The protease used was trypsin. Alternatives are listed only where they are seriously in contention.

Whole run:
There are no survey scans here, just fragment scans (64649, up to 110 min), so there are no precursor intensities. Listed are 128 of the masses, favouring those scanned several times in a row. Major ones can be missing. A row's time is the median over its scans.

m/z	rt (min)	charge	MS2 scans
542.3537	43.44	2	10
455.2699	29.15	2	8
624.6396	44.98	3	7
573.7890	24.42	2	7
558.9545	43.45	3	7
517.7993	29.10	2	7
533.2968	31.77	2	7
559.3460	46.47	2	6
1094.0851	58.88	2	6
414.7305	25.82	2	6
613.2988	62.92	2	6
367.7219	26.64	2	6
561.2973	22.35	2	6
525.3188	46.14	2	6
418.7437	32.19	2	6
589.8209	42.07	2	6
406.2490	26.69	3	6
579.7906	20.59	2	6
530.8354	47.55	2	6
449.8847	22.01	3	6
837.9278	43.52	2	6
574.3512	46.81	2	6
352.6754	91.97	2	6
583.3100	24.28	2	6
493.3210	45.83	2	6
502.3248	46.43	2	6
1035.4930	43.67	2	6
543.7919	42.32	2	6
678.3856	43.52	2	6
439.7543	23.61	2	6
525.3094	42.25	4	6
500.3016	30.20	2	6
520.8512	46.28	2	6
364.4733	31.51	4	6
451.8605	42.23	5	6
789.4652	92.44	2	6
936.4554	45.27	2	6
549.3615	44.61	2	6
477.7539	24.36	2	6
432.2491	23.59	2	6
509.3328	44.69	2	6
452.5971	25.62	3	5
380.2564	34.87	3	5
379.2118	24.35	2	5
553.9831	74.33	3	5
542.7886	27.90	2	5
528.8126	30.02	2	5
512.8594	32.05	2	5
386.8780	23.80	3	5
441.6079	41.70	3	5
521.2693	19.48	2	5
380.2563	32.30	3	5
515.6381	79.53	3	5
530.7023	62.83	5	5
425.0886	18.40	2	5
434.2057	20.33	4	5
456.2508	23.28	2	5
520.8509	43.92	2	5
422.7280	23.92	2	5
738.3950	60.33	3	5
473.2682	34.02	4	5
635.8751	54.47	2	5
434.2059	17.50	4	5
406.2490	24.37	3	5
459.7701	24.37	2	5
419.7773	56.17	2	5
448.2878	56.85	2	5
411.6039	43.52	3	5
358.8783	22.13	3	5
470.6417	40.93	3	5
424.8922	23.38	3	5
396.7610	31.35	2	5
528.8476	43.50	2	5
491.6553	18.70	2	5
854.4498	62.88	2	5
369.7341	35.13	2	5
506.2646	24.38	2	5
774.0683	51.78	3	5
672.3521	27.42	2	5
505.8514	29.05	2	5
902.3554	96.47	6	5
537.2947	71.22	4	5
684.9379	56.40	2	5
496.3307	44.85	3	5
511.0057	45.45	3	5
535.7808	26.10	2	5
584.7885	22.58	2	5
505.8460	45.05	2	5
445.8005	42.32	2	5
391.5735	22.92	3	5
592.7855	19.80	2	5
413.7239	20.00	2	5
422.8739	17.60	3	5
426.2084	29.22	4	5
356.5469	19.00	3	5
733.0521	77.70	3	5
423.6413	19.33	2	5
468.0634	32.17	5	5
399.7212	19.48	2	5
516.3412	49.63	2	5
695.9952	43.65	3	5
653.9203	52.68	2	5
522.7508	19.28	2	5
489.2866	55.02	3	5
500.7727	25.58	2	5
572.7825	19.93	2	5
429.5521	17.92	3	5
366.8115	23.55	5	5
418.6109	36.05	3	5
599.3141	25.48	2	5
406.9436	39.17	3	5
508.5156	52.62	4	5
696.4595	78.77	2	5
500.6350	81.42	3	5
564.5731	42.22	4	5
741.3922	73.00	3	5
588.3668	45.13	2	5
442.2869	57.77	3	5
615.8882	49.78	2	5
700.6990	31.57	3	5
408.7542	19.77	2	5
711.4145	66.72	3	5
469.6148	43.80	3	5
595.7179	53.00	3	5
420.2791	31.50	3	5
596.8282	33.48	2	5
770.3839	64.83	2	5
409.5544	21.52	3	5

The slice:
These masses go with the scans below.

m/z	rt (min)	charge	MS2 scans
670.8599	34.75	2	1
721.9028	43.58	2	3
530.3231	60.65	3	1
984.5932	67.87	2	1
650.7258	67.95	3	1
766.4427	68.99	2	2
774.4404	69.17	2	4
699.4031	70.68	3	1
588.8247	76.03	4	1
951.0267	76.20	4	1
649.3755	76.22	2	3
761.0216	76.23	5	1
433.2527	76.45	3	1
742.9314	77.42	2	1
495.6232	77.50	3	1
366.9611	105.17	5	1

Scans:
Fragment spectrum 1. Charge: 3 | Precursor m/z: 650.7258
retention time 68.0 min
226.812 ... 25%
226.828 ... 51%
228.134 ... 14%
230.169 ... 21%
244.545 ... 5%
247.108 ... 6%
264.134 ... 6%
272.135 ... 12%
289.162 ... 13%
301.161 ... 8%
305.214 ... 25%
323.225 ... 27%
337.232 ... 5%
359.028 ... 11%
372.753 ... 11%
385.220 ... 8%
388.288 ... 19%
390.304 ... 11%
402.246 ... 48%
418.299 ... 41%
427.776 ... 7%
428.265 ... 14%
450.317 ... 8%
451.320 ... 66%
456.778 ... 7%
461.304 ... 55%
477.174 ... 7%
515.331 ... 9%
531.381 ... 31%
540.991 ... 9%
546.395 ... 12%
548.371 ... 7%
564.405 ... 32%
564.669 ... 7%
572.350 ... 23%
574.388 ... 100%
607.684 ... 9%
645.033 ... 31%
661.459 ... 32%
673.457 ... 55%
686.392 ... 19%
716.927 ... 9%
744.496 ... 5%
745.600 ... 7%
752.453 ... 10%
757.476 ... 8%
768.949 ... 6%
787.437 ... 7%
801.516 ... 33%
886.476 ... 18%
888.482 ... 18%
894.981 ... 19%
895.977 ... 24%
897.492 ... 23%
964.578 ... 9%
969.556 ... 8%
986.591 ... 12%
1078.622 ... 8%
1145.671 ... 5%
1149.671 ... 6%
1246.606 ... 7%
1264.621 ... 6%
Leading candidate: (+304.21)-GVIVQYGGQT(-18.01)PLK(+304.21), high
Fragment ions: {"b3": 574.388, "y1": 451.320, "b4": 673.457, "b2": 461.304, "b5": 801.516, "y3": 661.459, "y2": 564.405, "cleaved tag": 305.214, "internal-VQ": 228.134, "y5-NH3 2+": 428.265, "a3": 546.395, "y7": 986.591, "y4 2+": 372.753, "b6": 964.578, "b8": 1078.622, "y5-H2O 2+": 427.776, "y6-NH3 2+": 456.778, "y4": 744.496}

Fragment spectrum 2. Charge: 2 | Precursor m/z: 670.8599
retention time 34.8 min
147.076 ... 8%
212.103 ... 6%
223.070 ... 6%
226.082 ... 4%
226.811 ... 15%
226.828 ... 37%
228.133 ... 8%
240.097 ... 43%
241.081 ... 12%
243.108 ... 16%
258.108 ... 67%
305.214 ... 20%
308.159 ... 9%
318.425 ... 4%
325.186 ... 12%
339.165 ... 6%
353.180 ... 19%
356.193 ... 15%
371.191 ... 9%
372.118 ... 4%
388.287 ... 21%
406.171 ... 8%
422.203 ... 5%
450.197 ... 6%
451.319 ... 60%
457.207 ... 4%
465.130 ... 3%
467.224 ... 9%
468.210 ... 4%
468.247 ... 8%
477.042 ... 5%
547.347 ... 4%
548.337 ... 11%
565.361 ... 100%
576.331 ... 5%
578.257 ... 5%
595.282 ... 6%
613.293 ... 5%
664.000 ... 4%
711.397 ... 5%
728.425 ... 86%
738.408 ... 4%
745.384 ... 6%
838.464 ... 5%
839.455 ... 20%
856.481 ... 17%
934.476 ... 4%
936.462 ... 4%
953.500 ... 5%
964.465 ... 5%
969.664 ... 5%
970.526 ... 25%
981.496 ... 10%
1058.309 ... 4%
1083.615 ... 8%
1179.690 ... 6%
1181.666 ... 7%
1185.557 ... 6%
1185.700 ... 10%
Leading candidate: EQINQYNK(+304.21), very high
Fragment ions: {"y2": 565.361, "y3": 728.425, "b2": 258.108, "y1": 451.319, "b2-H2O": 240.097, "y5": 970.526, "y4-NH3": 839.455, "cleaved tag": 305.214, "b3-H2O": 353.180, "y4": 856.481, "internal-NQ": 243.108, "internal-QIN": 356.193, "b2-NH3": 241.081, "y2-NH3": 548.337, "b4-H2O": 467.224, "b3": 371.191, "y6": 1083.615, "internal-IN": 228.133, "internal-NQY": 406.171, "b5-H2O": 595.282, "y5-NH3": 953.500, "y3-NH3": 711.397, "b5": 613.293, "b4-NH3": 468.210, "y2-H2O": 547.347}

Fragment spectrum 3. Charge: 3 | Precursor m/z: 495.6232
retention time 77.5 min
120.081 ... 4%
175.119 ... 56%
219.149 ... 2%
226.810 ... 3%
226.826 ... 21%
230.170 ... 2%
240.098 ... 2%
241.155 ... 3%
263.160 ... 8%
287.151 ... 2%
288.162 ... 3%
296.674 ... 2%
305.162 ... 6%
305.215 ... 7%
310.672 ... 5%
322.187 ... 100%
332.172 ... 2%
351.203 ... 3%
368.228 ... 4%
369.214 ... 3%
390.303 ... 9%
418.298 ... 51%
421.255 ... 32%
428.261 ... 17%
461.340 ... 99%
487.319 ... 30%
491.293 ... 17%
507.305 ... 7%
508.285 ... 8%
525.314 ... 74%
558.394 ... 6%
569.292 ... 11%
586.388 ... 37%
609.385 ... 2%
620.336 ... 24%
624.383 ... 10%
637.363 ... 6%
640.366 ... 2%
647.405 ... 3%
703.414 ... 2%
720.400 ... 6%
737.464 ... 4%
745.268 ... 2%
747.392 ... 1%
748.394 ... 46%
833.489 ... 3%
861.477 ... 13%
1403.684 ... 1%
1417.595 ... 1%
Leading candidate: (+304.21)-WEQLVPPGVR, very high
Fragment ions: {"y5": 525.314, "y1": 175.119, "b3": 748.394, "b2": 620.336, "b1": 491.293, "y4": 428.261, "b4": 861.477, "y6": 624.383, "y5 2+": 263.160, "y5-NH3": 508.285, "cleaved tag": 305.215, "a3": 720.400, "y7": 737.464, "internal-VPPG": 351.203}

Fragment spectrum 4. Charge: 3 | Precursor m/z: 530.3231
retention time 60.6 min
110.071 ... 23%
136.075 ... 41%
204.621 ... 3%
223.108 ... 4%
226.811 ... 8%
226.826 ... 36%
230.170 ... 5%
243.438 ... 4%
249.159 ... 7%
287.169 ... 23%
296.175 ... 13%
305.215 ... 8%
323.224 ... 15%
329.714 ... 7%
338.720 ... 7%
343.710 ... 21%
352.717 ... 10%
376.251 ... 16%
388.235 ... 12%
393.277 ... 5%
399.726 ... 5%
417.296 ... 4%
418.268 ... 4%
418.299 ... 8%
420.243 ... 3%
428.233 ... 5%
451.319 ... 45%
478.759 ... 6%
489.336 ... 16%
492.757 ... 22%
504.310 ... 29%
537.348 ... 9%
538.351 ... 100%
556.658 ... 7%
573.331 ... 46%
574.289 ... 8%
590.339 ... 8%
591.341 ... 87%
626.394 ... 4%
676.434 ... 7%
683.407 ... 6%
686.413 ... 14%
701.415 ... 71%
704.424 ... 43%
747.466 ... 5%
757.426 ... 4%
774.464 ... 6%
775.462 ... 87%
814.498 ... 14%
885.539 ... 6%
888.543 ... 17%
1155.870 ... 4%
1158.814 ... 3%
Leading candidate: (+304.21)-AQSIAIYSK(+304.21), very high
Fragment ions: {"y2": 538.351, "b5": 775.462, "b3": 591.341, "y3": 701.415, "b3-H2O": 573.331, "y1": 451.319, "b4": 704.424, "imm(Y)": 136.075, "b2": 504.310, "b6": 888.543, "b1": 376.251, "y4": 814.498, "b4-H2O": 686.413, "cleaved tag": 305.215, "a4": 676.434, "y5": 885.539, "y3-H2O": 683.407, "a5": 747.466}

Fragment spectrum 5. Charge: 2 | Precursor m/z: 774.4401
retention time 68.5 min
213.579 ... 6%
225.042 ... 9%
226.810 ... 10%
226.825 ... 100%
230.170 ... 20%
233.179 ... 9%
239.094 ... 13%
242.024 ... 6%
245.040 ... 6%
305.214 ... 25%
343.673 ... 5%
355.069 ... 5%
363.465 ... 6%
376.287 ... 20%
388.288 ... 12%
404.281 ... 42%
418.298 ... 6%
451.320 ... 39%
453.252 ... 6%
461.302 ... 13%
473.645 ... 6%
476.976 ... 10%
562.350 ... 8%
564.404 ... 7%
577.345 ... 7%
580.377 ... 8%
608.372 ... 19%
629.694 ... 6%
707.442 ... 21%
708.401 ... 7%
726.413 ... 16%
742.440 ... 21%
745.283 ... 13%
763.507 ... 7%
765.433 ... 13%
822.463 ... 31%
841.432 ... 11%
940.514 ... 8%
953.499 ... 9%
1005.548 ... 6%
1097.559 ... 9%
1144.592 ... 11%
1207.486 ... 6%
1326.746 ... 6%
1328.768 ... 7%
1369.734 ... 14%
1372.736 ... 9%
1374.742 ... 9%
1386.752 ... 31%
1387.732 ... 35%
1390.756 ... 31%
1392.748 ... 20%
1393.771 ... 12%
Leading candidate: (+304.21)-VGFVDM(+15.99)QK(+304.21), very high
Fragment ions: {"b1": 404.281, "y1": 451.320, "b5": 822.463, "cleaved tag": 305.214, "b4": 707.442, "parent-CH4SO 2+": 742.440, "a1": 376.287, "b3": 608.372, "y3": 726.413, "parent-H2O 2+": 765.433, "b2": 461.302, "y7": 1144.592, "y4": 841.432, "b7": 1097.559, "y2-NH3": 562.350, "a3": 580.377, "y5": 940.514, "y3-H2O": 708.401}

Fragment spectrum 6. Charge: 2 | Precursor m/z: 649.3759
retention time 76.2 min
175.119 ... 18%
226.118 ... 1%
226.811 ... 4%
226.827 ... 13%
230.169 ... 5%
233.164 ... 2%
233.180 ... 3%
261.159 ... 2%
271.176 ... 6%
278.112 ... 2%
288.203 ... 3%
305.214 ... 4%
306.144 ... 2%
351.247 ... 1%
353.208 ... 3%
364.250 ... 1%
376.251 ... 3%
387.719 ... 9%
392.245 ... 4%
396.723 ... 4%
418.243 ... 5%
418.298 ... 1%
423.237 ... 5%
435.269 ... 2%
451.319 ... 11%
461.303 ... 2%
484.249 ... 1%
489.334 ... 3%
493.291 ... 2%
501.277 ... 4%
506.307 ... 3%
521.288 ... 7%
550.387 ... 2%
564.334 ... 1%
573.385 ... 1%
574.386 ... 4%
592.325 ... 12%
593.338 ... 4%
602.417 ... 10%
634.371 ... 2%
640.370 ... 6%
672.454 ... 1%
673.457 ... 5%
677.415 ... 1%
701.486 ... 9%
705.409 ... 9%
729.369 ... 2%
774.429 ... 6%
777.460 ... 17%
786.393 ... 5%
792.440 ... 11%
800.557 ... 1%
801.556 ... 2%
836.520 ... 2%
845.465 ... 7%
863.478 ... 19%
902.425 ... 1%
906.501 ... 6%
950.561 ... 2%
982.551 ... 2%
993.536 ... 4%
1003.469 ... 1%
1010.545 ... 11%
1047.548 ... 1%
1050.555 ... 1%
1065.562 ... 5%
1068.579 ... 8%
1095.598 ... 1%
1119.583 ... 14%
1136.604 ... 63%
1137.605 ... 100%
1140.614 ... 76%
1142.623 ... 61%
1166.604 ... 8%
Leading candidate: (+304.21)-SEALSAFLR, very high
Fragment ions: {"b6": 863.478, "y1": 175.119, "y7": 777.460, "b3": 592.325, "b7": 1010.545, "b5": 792.440, "b4": 705.409, "b6-H2O": 845.465, "b2": 521.288, "b5-H2O": 774.429, "y8": 906.501, "y2-NH3": 271.176, "parent-H2O 2+": 640.370, "y3-NH3": 418.243, "y5": 593.338, "cleaved tag": 305.214, "b1": 392.245, "y4": 506.307, "y2": 288.203, "y3": 435.269, "a7": 982.551, "a2": 493.291, "internal-SAF": 306.144, "a1": 364.250, "a4": 677.415, "a3": 564.334}

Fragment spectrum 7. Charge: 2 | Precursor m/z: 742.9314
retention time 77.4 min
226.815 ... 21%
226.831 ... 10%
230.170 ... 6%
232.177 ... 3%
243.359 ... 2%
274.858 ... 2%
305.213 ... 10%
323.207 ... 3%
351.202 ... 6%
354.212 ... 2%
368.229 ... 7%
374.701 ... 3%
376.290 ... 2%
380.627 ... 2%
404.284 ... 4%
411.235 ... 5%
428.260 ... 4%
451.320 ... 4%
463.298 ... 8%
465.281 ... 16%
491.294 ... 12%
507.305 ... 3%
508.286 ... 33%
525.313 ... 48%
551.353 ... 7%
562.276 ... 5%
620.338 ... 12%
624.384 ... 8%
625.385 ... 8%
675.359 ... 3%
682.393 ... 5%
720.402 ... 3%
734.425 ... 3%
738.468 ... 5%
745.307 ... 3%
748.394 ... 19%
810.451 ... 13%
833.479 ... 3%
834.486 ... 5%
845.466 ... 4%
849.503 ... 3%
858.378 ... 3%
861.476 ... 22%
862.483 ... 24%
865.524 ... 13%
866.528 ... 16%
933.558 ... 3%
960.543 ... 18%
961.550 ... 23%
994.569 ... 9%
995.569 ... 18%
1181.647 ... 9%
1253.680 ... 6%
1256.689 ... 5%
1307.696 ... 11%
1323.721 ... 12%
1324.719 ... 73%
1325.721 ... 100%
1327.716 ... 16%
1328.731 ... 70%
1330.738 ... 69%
Same neutral mass as scan 3, in a different charge state and at about the same time. Shared peaks include that scan's b1, b2, b3, b4, y4, y5 and y6.
Leading candidate: (+304.21)-WEQLVPPGVR, very high
Fragment ions: {"y5": 525.313, "y5-NH3": 508.286, "b4 13C": 862.483, "b4": 861.476, "b3": 748.394, "b5": 960.543, "y8": 865.524, "b2": 620.338, "b1": 491.294, "cleaved tag": 305.213, "y9": 994.569, "a1": 463.298, "y6": 624.384, "internal-VPPG": 351.202, "y4-NH3": 411.235, "y4": 428.260, "parent-NH3 2+": 734.425, "a3": 720.402, "a4": 833.479}

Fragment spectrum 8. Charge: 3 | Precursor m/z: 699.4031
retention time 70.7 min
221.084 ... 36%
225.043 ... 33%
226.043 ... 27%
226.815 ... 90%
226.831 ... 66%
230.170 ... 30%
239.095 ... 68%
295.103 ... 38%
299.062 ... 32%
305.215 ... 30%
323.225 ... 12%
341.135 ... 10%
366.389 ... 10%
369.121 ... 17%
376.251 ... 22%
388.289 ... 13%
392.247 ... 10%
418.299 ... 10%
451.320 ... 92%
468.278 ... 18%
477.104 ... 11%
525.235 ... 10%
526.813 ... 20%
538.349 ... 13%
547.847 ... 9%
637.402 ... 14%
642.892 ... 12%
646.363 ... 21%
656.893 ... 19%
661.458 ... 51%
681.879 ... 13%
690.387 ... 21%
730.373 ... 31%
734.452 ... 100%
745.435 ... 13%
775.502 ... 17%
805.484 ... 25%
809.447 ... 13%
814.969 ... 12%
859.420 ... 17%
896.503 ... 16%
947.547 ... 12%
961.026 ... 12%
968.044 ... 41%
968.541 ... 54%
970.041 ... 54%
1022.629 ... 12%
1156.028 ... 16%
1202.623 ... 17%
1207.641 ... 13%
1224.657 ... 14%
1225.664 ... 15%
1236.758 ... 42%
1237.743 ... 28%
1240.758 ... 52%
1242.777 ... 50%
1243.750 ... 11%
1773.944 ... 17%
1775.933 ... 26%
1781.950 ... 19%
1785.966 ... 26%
Leading candidate: (+304.21)-YFDEK(+304.21)APWK(+304.21), very high
Fragment ions: {"y3": 734.452, "y1": 451.320, "b3": 730.373, "cleaved tag": 305.215, "y4": 805.484, "b5 2+": 646.363, "b1": 468.278, "b4": 859.420, "y2": 637.402, "b6 2+": 681.879, "y8 2+": 814.969}

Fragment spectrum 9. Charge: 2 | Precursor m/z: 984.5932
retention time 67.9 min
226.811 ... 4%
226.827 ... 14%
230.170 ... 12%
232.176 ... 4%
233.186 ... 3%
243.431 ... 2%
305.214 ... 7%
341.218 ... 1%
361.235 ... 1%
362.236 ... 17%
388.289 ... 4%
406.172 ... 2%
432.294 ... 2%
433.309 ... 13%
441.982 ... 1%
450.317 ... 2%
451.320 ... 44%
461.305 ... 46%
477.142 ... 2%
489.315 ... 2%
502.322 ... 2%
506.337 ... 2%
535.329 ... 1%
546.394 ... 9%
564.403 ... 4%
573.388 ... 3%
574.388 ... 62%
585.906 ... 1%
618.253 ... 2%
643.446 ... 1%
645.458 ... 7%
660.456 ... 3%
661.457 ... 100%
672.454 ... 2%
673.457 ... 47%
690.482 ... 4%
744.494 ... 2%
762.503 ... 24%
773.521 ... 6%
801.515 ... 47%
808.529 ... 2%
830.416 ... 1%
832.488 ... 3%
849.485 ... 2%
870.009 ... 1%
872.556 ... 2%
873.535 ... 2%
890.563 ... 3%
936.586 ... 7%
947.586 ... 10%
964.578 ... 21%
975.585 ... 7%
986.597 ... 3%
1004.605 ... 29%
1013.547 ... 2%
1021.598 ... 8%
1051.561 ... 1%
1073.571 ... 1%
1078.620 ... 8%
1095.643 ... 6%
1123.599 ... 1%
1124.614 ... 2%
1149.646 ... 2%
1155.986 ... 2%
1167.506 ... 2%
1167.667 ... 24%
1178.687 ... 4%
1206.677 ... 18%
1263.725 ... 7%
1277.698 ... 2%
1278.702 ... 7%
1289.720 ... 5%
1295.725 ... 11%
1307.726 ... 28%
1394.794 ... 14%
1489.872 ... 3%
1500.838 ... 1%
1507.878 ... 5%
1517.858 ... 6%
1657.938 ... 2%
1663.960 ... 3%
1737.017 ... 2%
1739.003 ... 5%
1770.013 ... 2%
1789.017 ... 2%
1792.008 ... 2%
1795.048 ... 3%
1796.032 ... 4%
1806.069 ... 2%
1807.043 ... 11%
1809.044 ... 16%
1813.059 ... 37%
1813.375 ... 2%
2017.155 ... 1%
Against scan 1, the neutral mass is about 18.02 Da heavier. Shared peaks include scan 1's b3, b4, b5, b6, b8, y1, y2 and y3. Shifted by that mass: that scan's y4 to 762.503, y7 to 1004.605.
Leading candidate: (+304.21)-GVIVQYGGQTPLK(+304.21), very high
Fragment ions: {"y3": 661.457, "b3": 574.388, "b4": 673.457, "b5": 801.515, "b2": 461.305, "y1": 451.320, "y7": 1004.605, "b10": 1307.726, "y8": 1167.667, "y4": 762.503, "b6": 964.578, "b9": 1206.677, "b1": 362.236, "y10": 1394.794, "a2": 433.309, "y9": 1295.725, "y6": 947.586, "a3": 546.394, "b7": 1021.598, "b8": 1078.620, "y9-NH3": 1278.702, "a4": 645.458, "a6": 936.586, "parent-H2O 2+": 975.585, "cleaved tag": 305.214, "b12": 1517.858, "a5": 773.521, "b10-H2O": 1289.720, "y11": 1507.878, "y2": 564.403, "a9": 1178.687, "y5": 890.563, "y11-H2O": 1489.872, "y7-H2O": 986.597, "y5-NH3": 873.535, "internal-QYGG": 406.172, "y4-H2O": 744.494, "y5-H2O": 872.556, "y3-H2O": 643.446, "b12-NH3": 1500.838, "internal-IVQ": 341.218}

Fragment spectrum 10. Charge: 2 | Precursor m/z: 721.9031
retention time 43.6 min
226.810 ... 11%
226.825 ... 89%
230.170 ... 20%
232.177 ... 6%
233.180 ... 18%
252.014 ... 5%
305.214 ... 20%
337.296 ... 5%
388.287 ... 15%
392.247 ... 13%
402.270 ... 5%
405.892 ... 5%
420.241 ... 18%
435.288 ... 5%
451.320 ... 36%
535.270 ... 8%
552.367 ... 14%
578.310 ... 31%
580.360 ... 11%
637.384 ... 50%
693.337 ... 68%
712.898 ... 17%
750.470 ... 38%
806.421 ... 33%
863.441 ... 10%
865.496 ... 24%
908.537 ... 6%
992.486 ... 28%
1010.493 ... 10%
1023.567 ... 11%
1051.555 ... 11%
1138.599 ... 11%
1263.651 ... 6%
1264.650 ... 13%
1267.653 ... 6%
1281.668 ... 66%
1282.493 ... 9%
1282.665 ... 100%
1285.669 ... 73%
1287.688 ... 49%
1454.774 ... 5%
Leading candidate: (+304.21)-SADDIGEK(+304.21), very high
Fragment ions: {"b4": 693.337, "y3": 637.384, "y4": 750.470, "y1": 451.320, "b5": 806.421, "b3": 578.310, "b7": 992.486, "y5": 865.496, "cleaved tag": 305.214, "parent-H2O 2+": 712.898, "b1": 392.247, "y2": 580.360, "y7": 1051.555, "b6": 863.441, "a2": 435.288}

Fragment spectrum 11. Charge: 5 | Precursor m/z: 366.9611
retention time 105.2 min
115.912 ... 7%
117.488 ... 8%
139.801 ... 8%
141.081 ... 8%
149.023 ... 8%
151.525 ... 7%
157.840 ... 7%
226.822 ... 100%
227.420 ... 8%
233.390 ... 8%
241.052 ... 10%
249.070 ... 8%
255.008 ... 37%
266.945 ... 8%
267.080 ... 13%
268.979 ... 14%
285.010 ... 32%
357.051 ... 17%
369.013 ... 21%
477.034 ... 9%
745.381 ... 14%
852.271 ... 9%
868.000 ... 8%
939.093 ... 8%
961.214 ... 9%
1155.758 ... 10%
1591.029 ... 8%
Leading candidate: none found

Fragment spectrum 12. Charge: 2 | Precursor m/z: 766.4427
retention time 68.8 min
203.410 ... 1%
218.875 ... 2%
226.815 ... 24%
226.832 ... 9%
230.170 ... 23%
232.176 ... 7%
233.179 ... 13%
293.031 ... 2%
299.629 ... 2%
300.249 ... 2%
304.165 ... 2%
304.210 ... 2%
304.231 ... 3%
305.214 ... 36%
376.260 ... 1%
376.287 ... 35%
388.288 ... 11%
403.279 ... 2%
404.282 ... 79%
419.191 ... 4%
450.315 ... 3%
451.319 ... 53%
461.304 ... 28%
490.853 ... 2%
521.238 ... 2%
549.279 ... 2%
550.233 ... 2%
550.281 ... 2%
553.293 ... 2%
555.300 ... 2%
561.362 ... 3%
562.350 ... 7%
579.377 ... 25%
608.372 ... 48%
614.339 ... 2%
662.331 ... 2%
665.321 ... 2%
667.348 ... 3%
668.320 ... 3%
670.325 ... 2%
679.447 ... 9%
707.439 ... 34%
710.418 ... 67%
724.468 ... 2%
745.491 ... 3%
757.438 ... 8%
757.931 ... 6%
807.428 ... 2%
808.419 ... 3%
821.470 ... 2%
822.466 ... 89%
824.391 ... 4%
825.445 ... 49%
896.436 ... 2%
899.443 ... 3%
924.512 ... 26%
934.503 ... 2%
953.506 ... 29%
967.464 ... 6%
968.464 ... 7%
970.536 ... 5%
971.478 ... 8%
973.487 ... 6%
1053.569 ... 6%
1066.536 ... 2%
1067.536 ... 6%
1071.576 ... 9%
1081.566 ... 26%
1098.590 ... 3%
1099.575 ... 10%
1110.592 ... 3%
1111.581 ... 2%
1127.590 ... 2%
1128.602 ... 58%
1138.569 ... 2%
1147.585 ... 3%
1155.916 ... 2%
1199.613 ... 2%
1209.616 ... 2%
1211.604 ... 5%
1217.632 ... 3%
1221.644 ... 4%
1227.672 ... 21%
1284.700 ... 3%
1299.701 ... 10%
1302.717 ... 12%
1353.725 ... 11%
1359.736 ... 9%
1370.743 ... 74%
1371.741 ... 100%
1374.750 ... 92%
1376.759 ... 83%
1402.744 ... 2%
Compared with scan 5, the neutral mass is about 15.99 Da lighter. The peaks in common include scan 5's b1, b2, b3, b4, b5 and y1. Shifted by that mass: that scan's b7 to 1081.566, y3 to 710.418, y4 to 825.445, y5 to 924.512, y7 to 1128.602.
Leading candidate: (+304.21)-VGFVDMQK(+304.21), very high
Fragment ions: {"b5": 822.466, "b1": 404.282, "y3": 710.418, "y7": 1128.602, "y1": 451.319, "y4": 825.445, "b3": 608.372, "cleaved tag": 305.214, "a1": 376.287, "b4": 707.439, "b6": 953.506, "b2": 461.304, "b7": 1081.566, "y5": 924.512, "y2": 579.377, "a4": 679.447, "y6": 1071.576, "parent-H2O 2+": 757.438, "y2-NH3": 562.350, "y6-H2O": 1053.569, "parent-NH3 2+": 757.931, "internal-GFVD": 419.191, "y7-H2O": 1110.592, "y4-NH3": 808.419, "y7-NH3": 1111.581, "internal-GFV": 304.165, "y4-H2O": 807.428}

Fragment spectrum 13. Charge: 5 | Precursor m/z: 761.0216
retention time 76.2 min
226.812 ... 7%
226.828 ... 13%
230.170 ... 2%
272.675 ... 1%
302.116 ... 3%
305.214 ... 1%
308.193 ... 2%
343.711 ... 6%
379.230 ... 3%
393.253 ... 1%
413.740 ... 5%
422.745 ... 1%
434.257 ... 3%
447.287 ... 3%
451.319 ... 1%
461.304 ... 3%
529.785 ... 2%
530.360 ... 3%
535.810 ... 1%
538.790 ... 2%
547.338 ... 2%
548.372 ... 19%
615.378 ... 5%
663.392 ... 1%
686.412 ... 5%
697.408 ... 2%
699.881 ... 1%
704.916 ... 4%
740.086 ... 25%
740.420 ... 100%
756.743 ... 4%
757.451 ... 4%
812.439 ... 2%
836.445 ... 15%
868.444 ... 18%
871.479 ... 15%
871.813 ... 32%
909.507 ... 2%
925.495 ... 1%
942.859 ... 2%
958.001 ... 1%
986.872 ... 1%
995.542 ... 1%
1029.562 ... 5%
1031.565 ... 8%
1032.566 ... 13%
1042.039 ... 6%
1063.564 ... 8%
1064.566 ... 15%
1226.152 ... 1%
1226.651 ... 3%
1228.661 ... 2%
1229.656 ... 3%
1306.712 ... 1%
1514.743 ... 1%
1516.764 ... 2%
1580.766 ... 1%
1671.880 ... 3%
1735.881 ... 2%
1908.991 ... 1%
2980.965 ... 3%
Leading candidate: (+304.21)-AAPAAASMTIPK(+304.21)PAYQGPAGAAEERVPMIGIR, high
Fragment ions: {"y22 3+ 13C": 871.813, "y22 3+": 871.479, "y20 2+": 1042.039, "b4": 615.378, "b5": 686.412, "b6": 757.451, "b2": 447.287, "y24 3+": 942.859, "y16 2+": 812.439, "y22 2+": 1306.712, "cleaved tag": 305.214, "y18 2+": 958.001, "y13 2+": 699.881, "y9 2+": 535.810}

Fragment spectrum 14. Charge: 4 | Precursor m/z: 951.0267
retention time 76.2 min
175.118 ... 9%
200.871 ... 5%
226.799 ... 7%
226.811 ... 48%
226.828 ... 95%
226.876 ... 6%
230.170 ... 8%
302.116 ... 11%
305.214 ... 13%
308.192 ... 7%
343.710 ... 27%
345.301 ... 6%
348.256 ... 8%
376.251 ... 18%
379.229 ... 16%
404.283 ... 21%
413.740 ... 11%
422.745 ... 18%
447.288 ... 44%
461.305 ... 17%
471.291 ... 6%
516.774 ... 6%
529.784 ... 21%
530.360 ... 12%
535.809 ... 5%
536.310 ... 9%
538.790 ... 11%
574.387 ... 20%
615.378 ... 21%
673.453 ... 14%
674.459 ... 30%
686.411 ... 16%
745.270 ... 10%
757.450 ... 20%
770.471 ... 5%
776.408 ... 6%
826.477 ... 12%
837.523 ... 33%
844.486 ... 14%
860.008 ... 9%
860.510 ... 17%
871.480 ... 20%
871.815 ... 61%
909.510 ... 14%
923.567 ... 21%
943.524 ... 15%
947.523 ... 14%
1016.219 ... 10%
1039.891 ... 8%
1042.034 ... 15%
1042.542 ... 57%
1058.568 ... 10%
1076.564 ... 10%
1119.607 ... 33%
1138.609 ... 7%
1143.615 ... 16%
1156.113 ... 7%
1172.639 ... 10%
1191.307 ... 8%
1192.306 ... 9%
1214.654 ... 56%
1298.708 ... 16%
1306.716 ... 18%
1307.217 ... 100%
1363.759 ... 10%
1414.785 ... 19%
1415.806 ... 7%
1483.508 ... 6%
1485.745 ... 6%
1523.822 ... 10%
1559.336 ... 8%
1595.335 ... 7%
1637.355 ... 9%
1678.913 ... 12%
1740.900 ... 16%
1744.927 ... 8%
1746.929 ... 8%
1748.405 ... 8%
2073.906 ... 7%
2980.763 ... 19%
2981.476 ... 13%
The same neutral mass as scan 13, at another charge and at about the same time. Shared peaks include scan 13's b2, b4, b5, b6, y9 2+, y20 2+, y22 2+ and y22 3+.
Leading candidate: (+304.21)-AAPAAASMTIPK(+304.21)PAYQGPAGAAEERVPMIGIR, high
Fragment ions: {"b2": 447.288, "b4": 615.378, "b6": 757.450, "y22 3+": 871.480, "y22 2+": 1306.716, "b1": 376.251, "b12 2+ 13C": 860.510, "b5": 686.411, "y20 2+": 1042.034, "b7": 844.486, "cleaved tag": 305.214, "b7-H2O": 826.477, "b9": 1076.564, "b9-H2O": 1058.568, "b12 2+": 860.008, "y1": 175.118, "a1": 348.256, "y8 2+": 471.291, "y9 2+": 535.809}

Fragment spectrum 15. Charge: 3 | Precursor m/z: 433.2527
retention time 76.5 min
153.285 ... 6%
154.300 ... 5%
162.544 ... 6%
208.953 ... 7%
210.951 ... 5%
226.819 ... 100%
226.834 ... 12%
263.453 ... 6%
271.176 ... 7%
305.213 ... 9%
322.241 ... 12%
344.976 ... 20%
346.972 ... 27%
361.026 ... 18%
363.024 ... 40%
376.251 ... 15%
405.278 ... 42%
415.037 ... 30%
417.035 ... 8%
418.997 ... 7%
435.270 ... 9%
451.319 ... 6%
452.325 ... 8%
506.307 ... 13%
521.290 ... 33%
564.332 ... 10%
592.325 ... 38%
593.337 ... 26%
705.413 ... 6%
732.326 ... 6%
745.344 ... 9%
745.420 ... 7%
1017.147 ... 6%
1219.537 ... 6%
Same neutral mass as scan 6, in a different charge state and at about the same time. The peaks in common include that scan's b2, b3, b4, y3, y4 and y5.
Leading candidate: (+304.21)-SEALSAFLR, very high
Fragment ions: {"b3": 592.325, "b2": 521.290, "y5": 593.337, "y4": 506.307, "a3": 564.332, "y3": 435.270, "cleaved tag": 305.213, "y2-NH3": 271.176, "b4": 705.413}

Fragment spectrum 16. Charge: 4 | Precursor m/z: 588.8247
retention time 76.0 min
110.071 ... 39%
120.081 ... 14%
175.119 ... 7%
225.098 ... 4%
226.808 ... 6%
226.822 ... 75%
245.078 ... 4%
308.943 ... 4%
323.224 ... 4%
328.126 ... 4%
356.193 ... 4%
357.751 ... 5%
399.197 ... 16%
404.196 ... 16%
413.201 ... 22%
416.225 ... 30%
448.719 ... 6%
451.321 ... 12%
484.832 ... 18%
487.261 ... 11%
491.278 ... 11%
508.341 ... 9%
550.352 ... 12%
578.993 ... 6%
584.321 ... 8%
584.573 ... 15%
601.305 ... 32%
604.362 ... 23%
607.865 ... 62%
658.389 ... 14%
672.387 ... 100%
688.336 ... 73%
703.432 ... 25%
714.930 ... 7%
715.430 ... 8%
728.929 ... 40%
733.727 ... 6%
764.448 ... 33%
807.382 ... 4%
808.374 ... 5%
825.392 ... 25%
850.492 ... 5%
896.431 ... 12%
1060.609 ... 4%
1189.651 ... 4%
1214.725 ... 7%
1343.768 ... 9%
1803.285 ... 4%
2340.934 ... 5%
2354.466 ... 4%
Leading candidate: (+304.21)-RPALILMDELAHSNAPGSR, very high
Fragment ions: {"b9 2+": 672.387, "y7": 688.336, "b8 2+": 607.865, "b10 2+": 728.929, "imm(H)": 110.071, "b11 2+": 764.448, "y6": 601.305, "y4": 416.225, "y8": 825.392, "y8 2+": 413.201, "b6 2+": 484.832, "y8-H2O 2+": 404.196, "y4-NH3": 399.197, "parent-NH3 4+": 584.573, "y9": 896.431, "b7 2+": 550.352, "y5": 487.261, "b9": 1343.768, "parent-H2O 4+": 584.321, "b8": 1214.725, "y1": 175.119, "y9 2+": 448.719, "y8-NH3": 808.374, "y8-H2O": 807.382, "internal-DE": 245.078, "internal-HS": 225.098}

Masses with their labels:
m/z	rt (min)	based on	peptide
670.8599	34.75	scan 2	EQINQYNK(+304.21)
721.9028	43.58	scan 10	(+304.21)-SADDIGEK(+304.21)
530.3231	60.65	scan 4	(+304.21)-AQSIAIYSK(+304.21)
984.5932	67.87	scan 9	(+304.21)-GVIVQYGGQTPLK(+304.21)
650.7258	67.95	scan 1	(+304.21)-GVIVQYGGQT(-18.01)PLK(+304.21)
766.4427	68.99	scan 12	(+304.21)-VGFVDMQK(+304.21)
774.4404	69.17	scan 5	(+304.21)-VGFVDM(+15.99)QK(+304.21)
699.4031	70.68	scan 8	(+304.21)-YFDEK(+304.21)APWK(+304.21)
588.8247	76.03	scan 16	(+304.21)-RPALILMDELAHSNAPGSR
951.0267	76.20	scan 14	(+304.21)-AAPAAASMTIPK(+304.21)PAYQGPAGAAEERVPMIGIR
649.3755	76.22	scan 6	(+304.21)-SEALSAFLR
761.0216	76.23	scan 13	(+304.21)-AAPAAASMTIPK(+304.21)PAYQGPAGAAEERVPMIGIR
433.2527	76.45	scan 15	(+304.21)-SEALSAFLR
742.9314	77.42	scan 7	(+304.21)-WEQLVPPGVR
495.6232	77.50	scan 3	(+304.21)-WEQLVPPGVR
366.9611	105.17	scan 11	unknown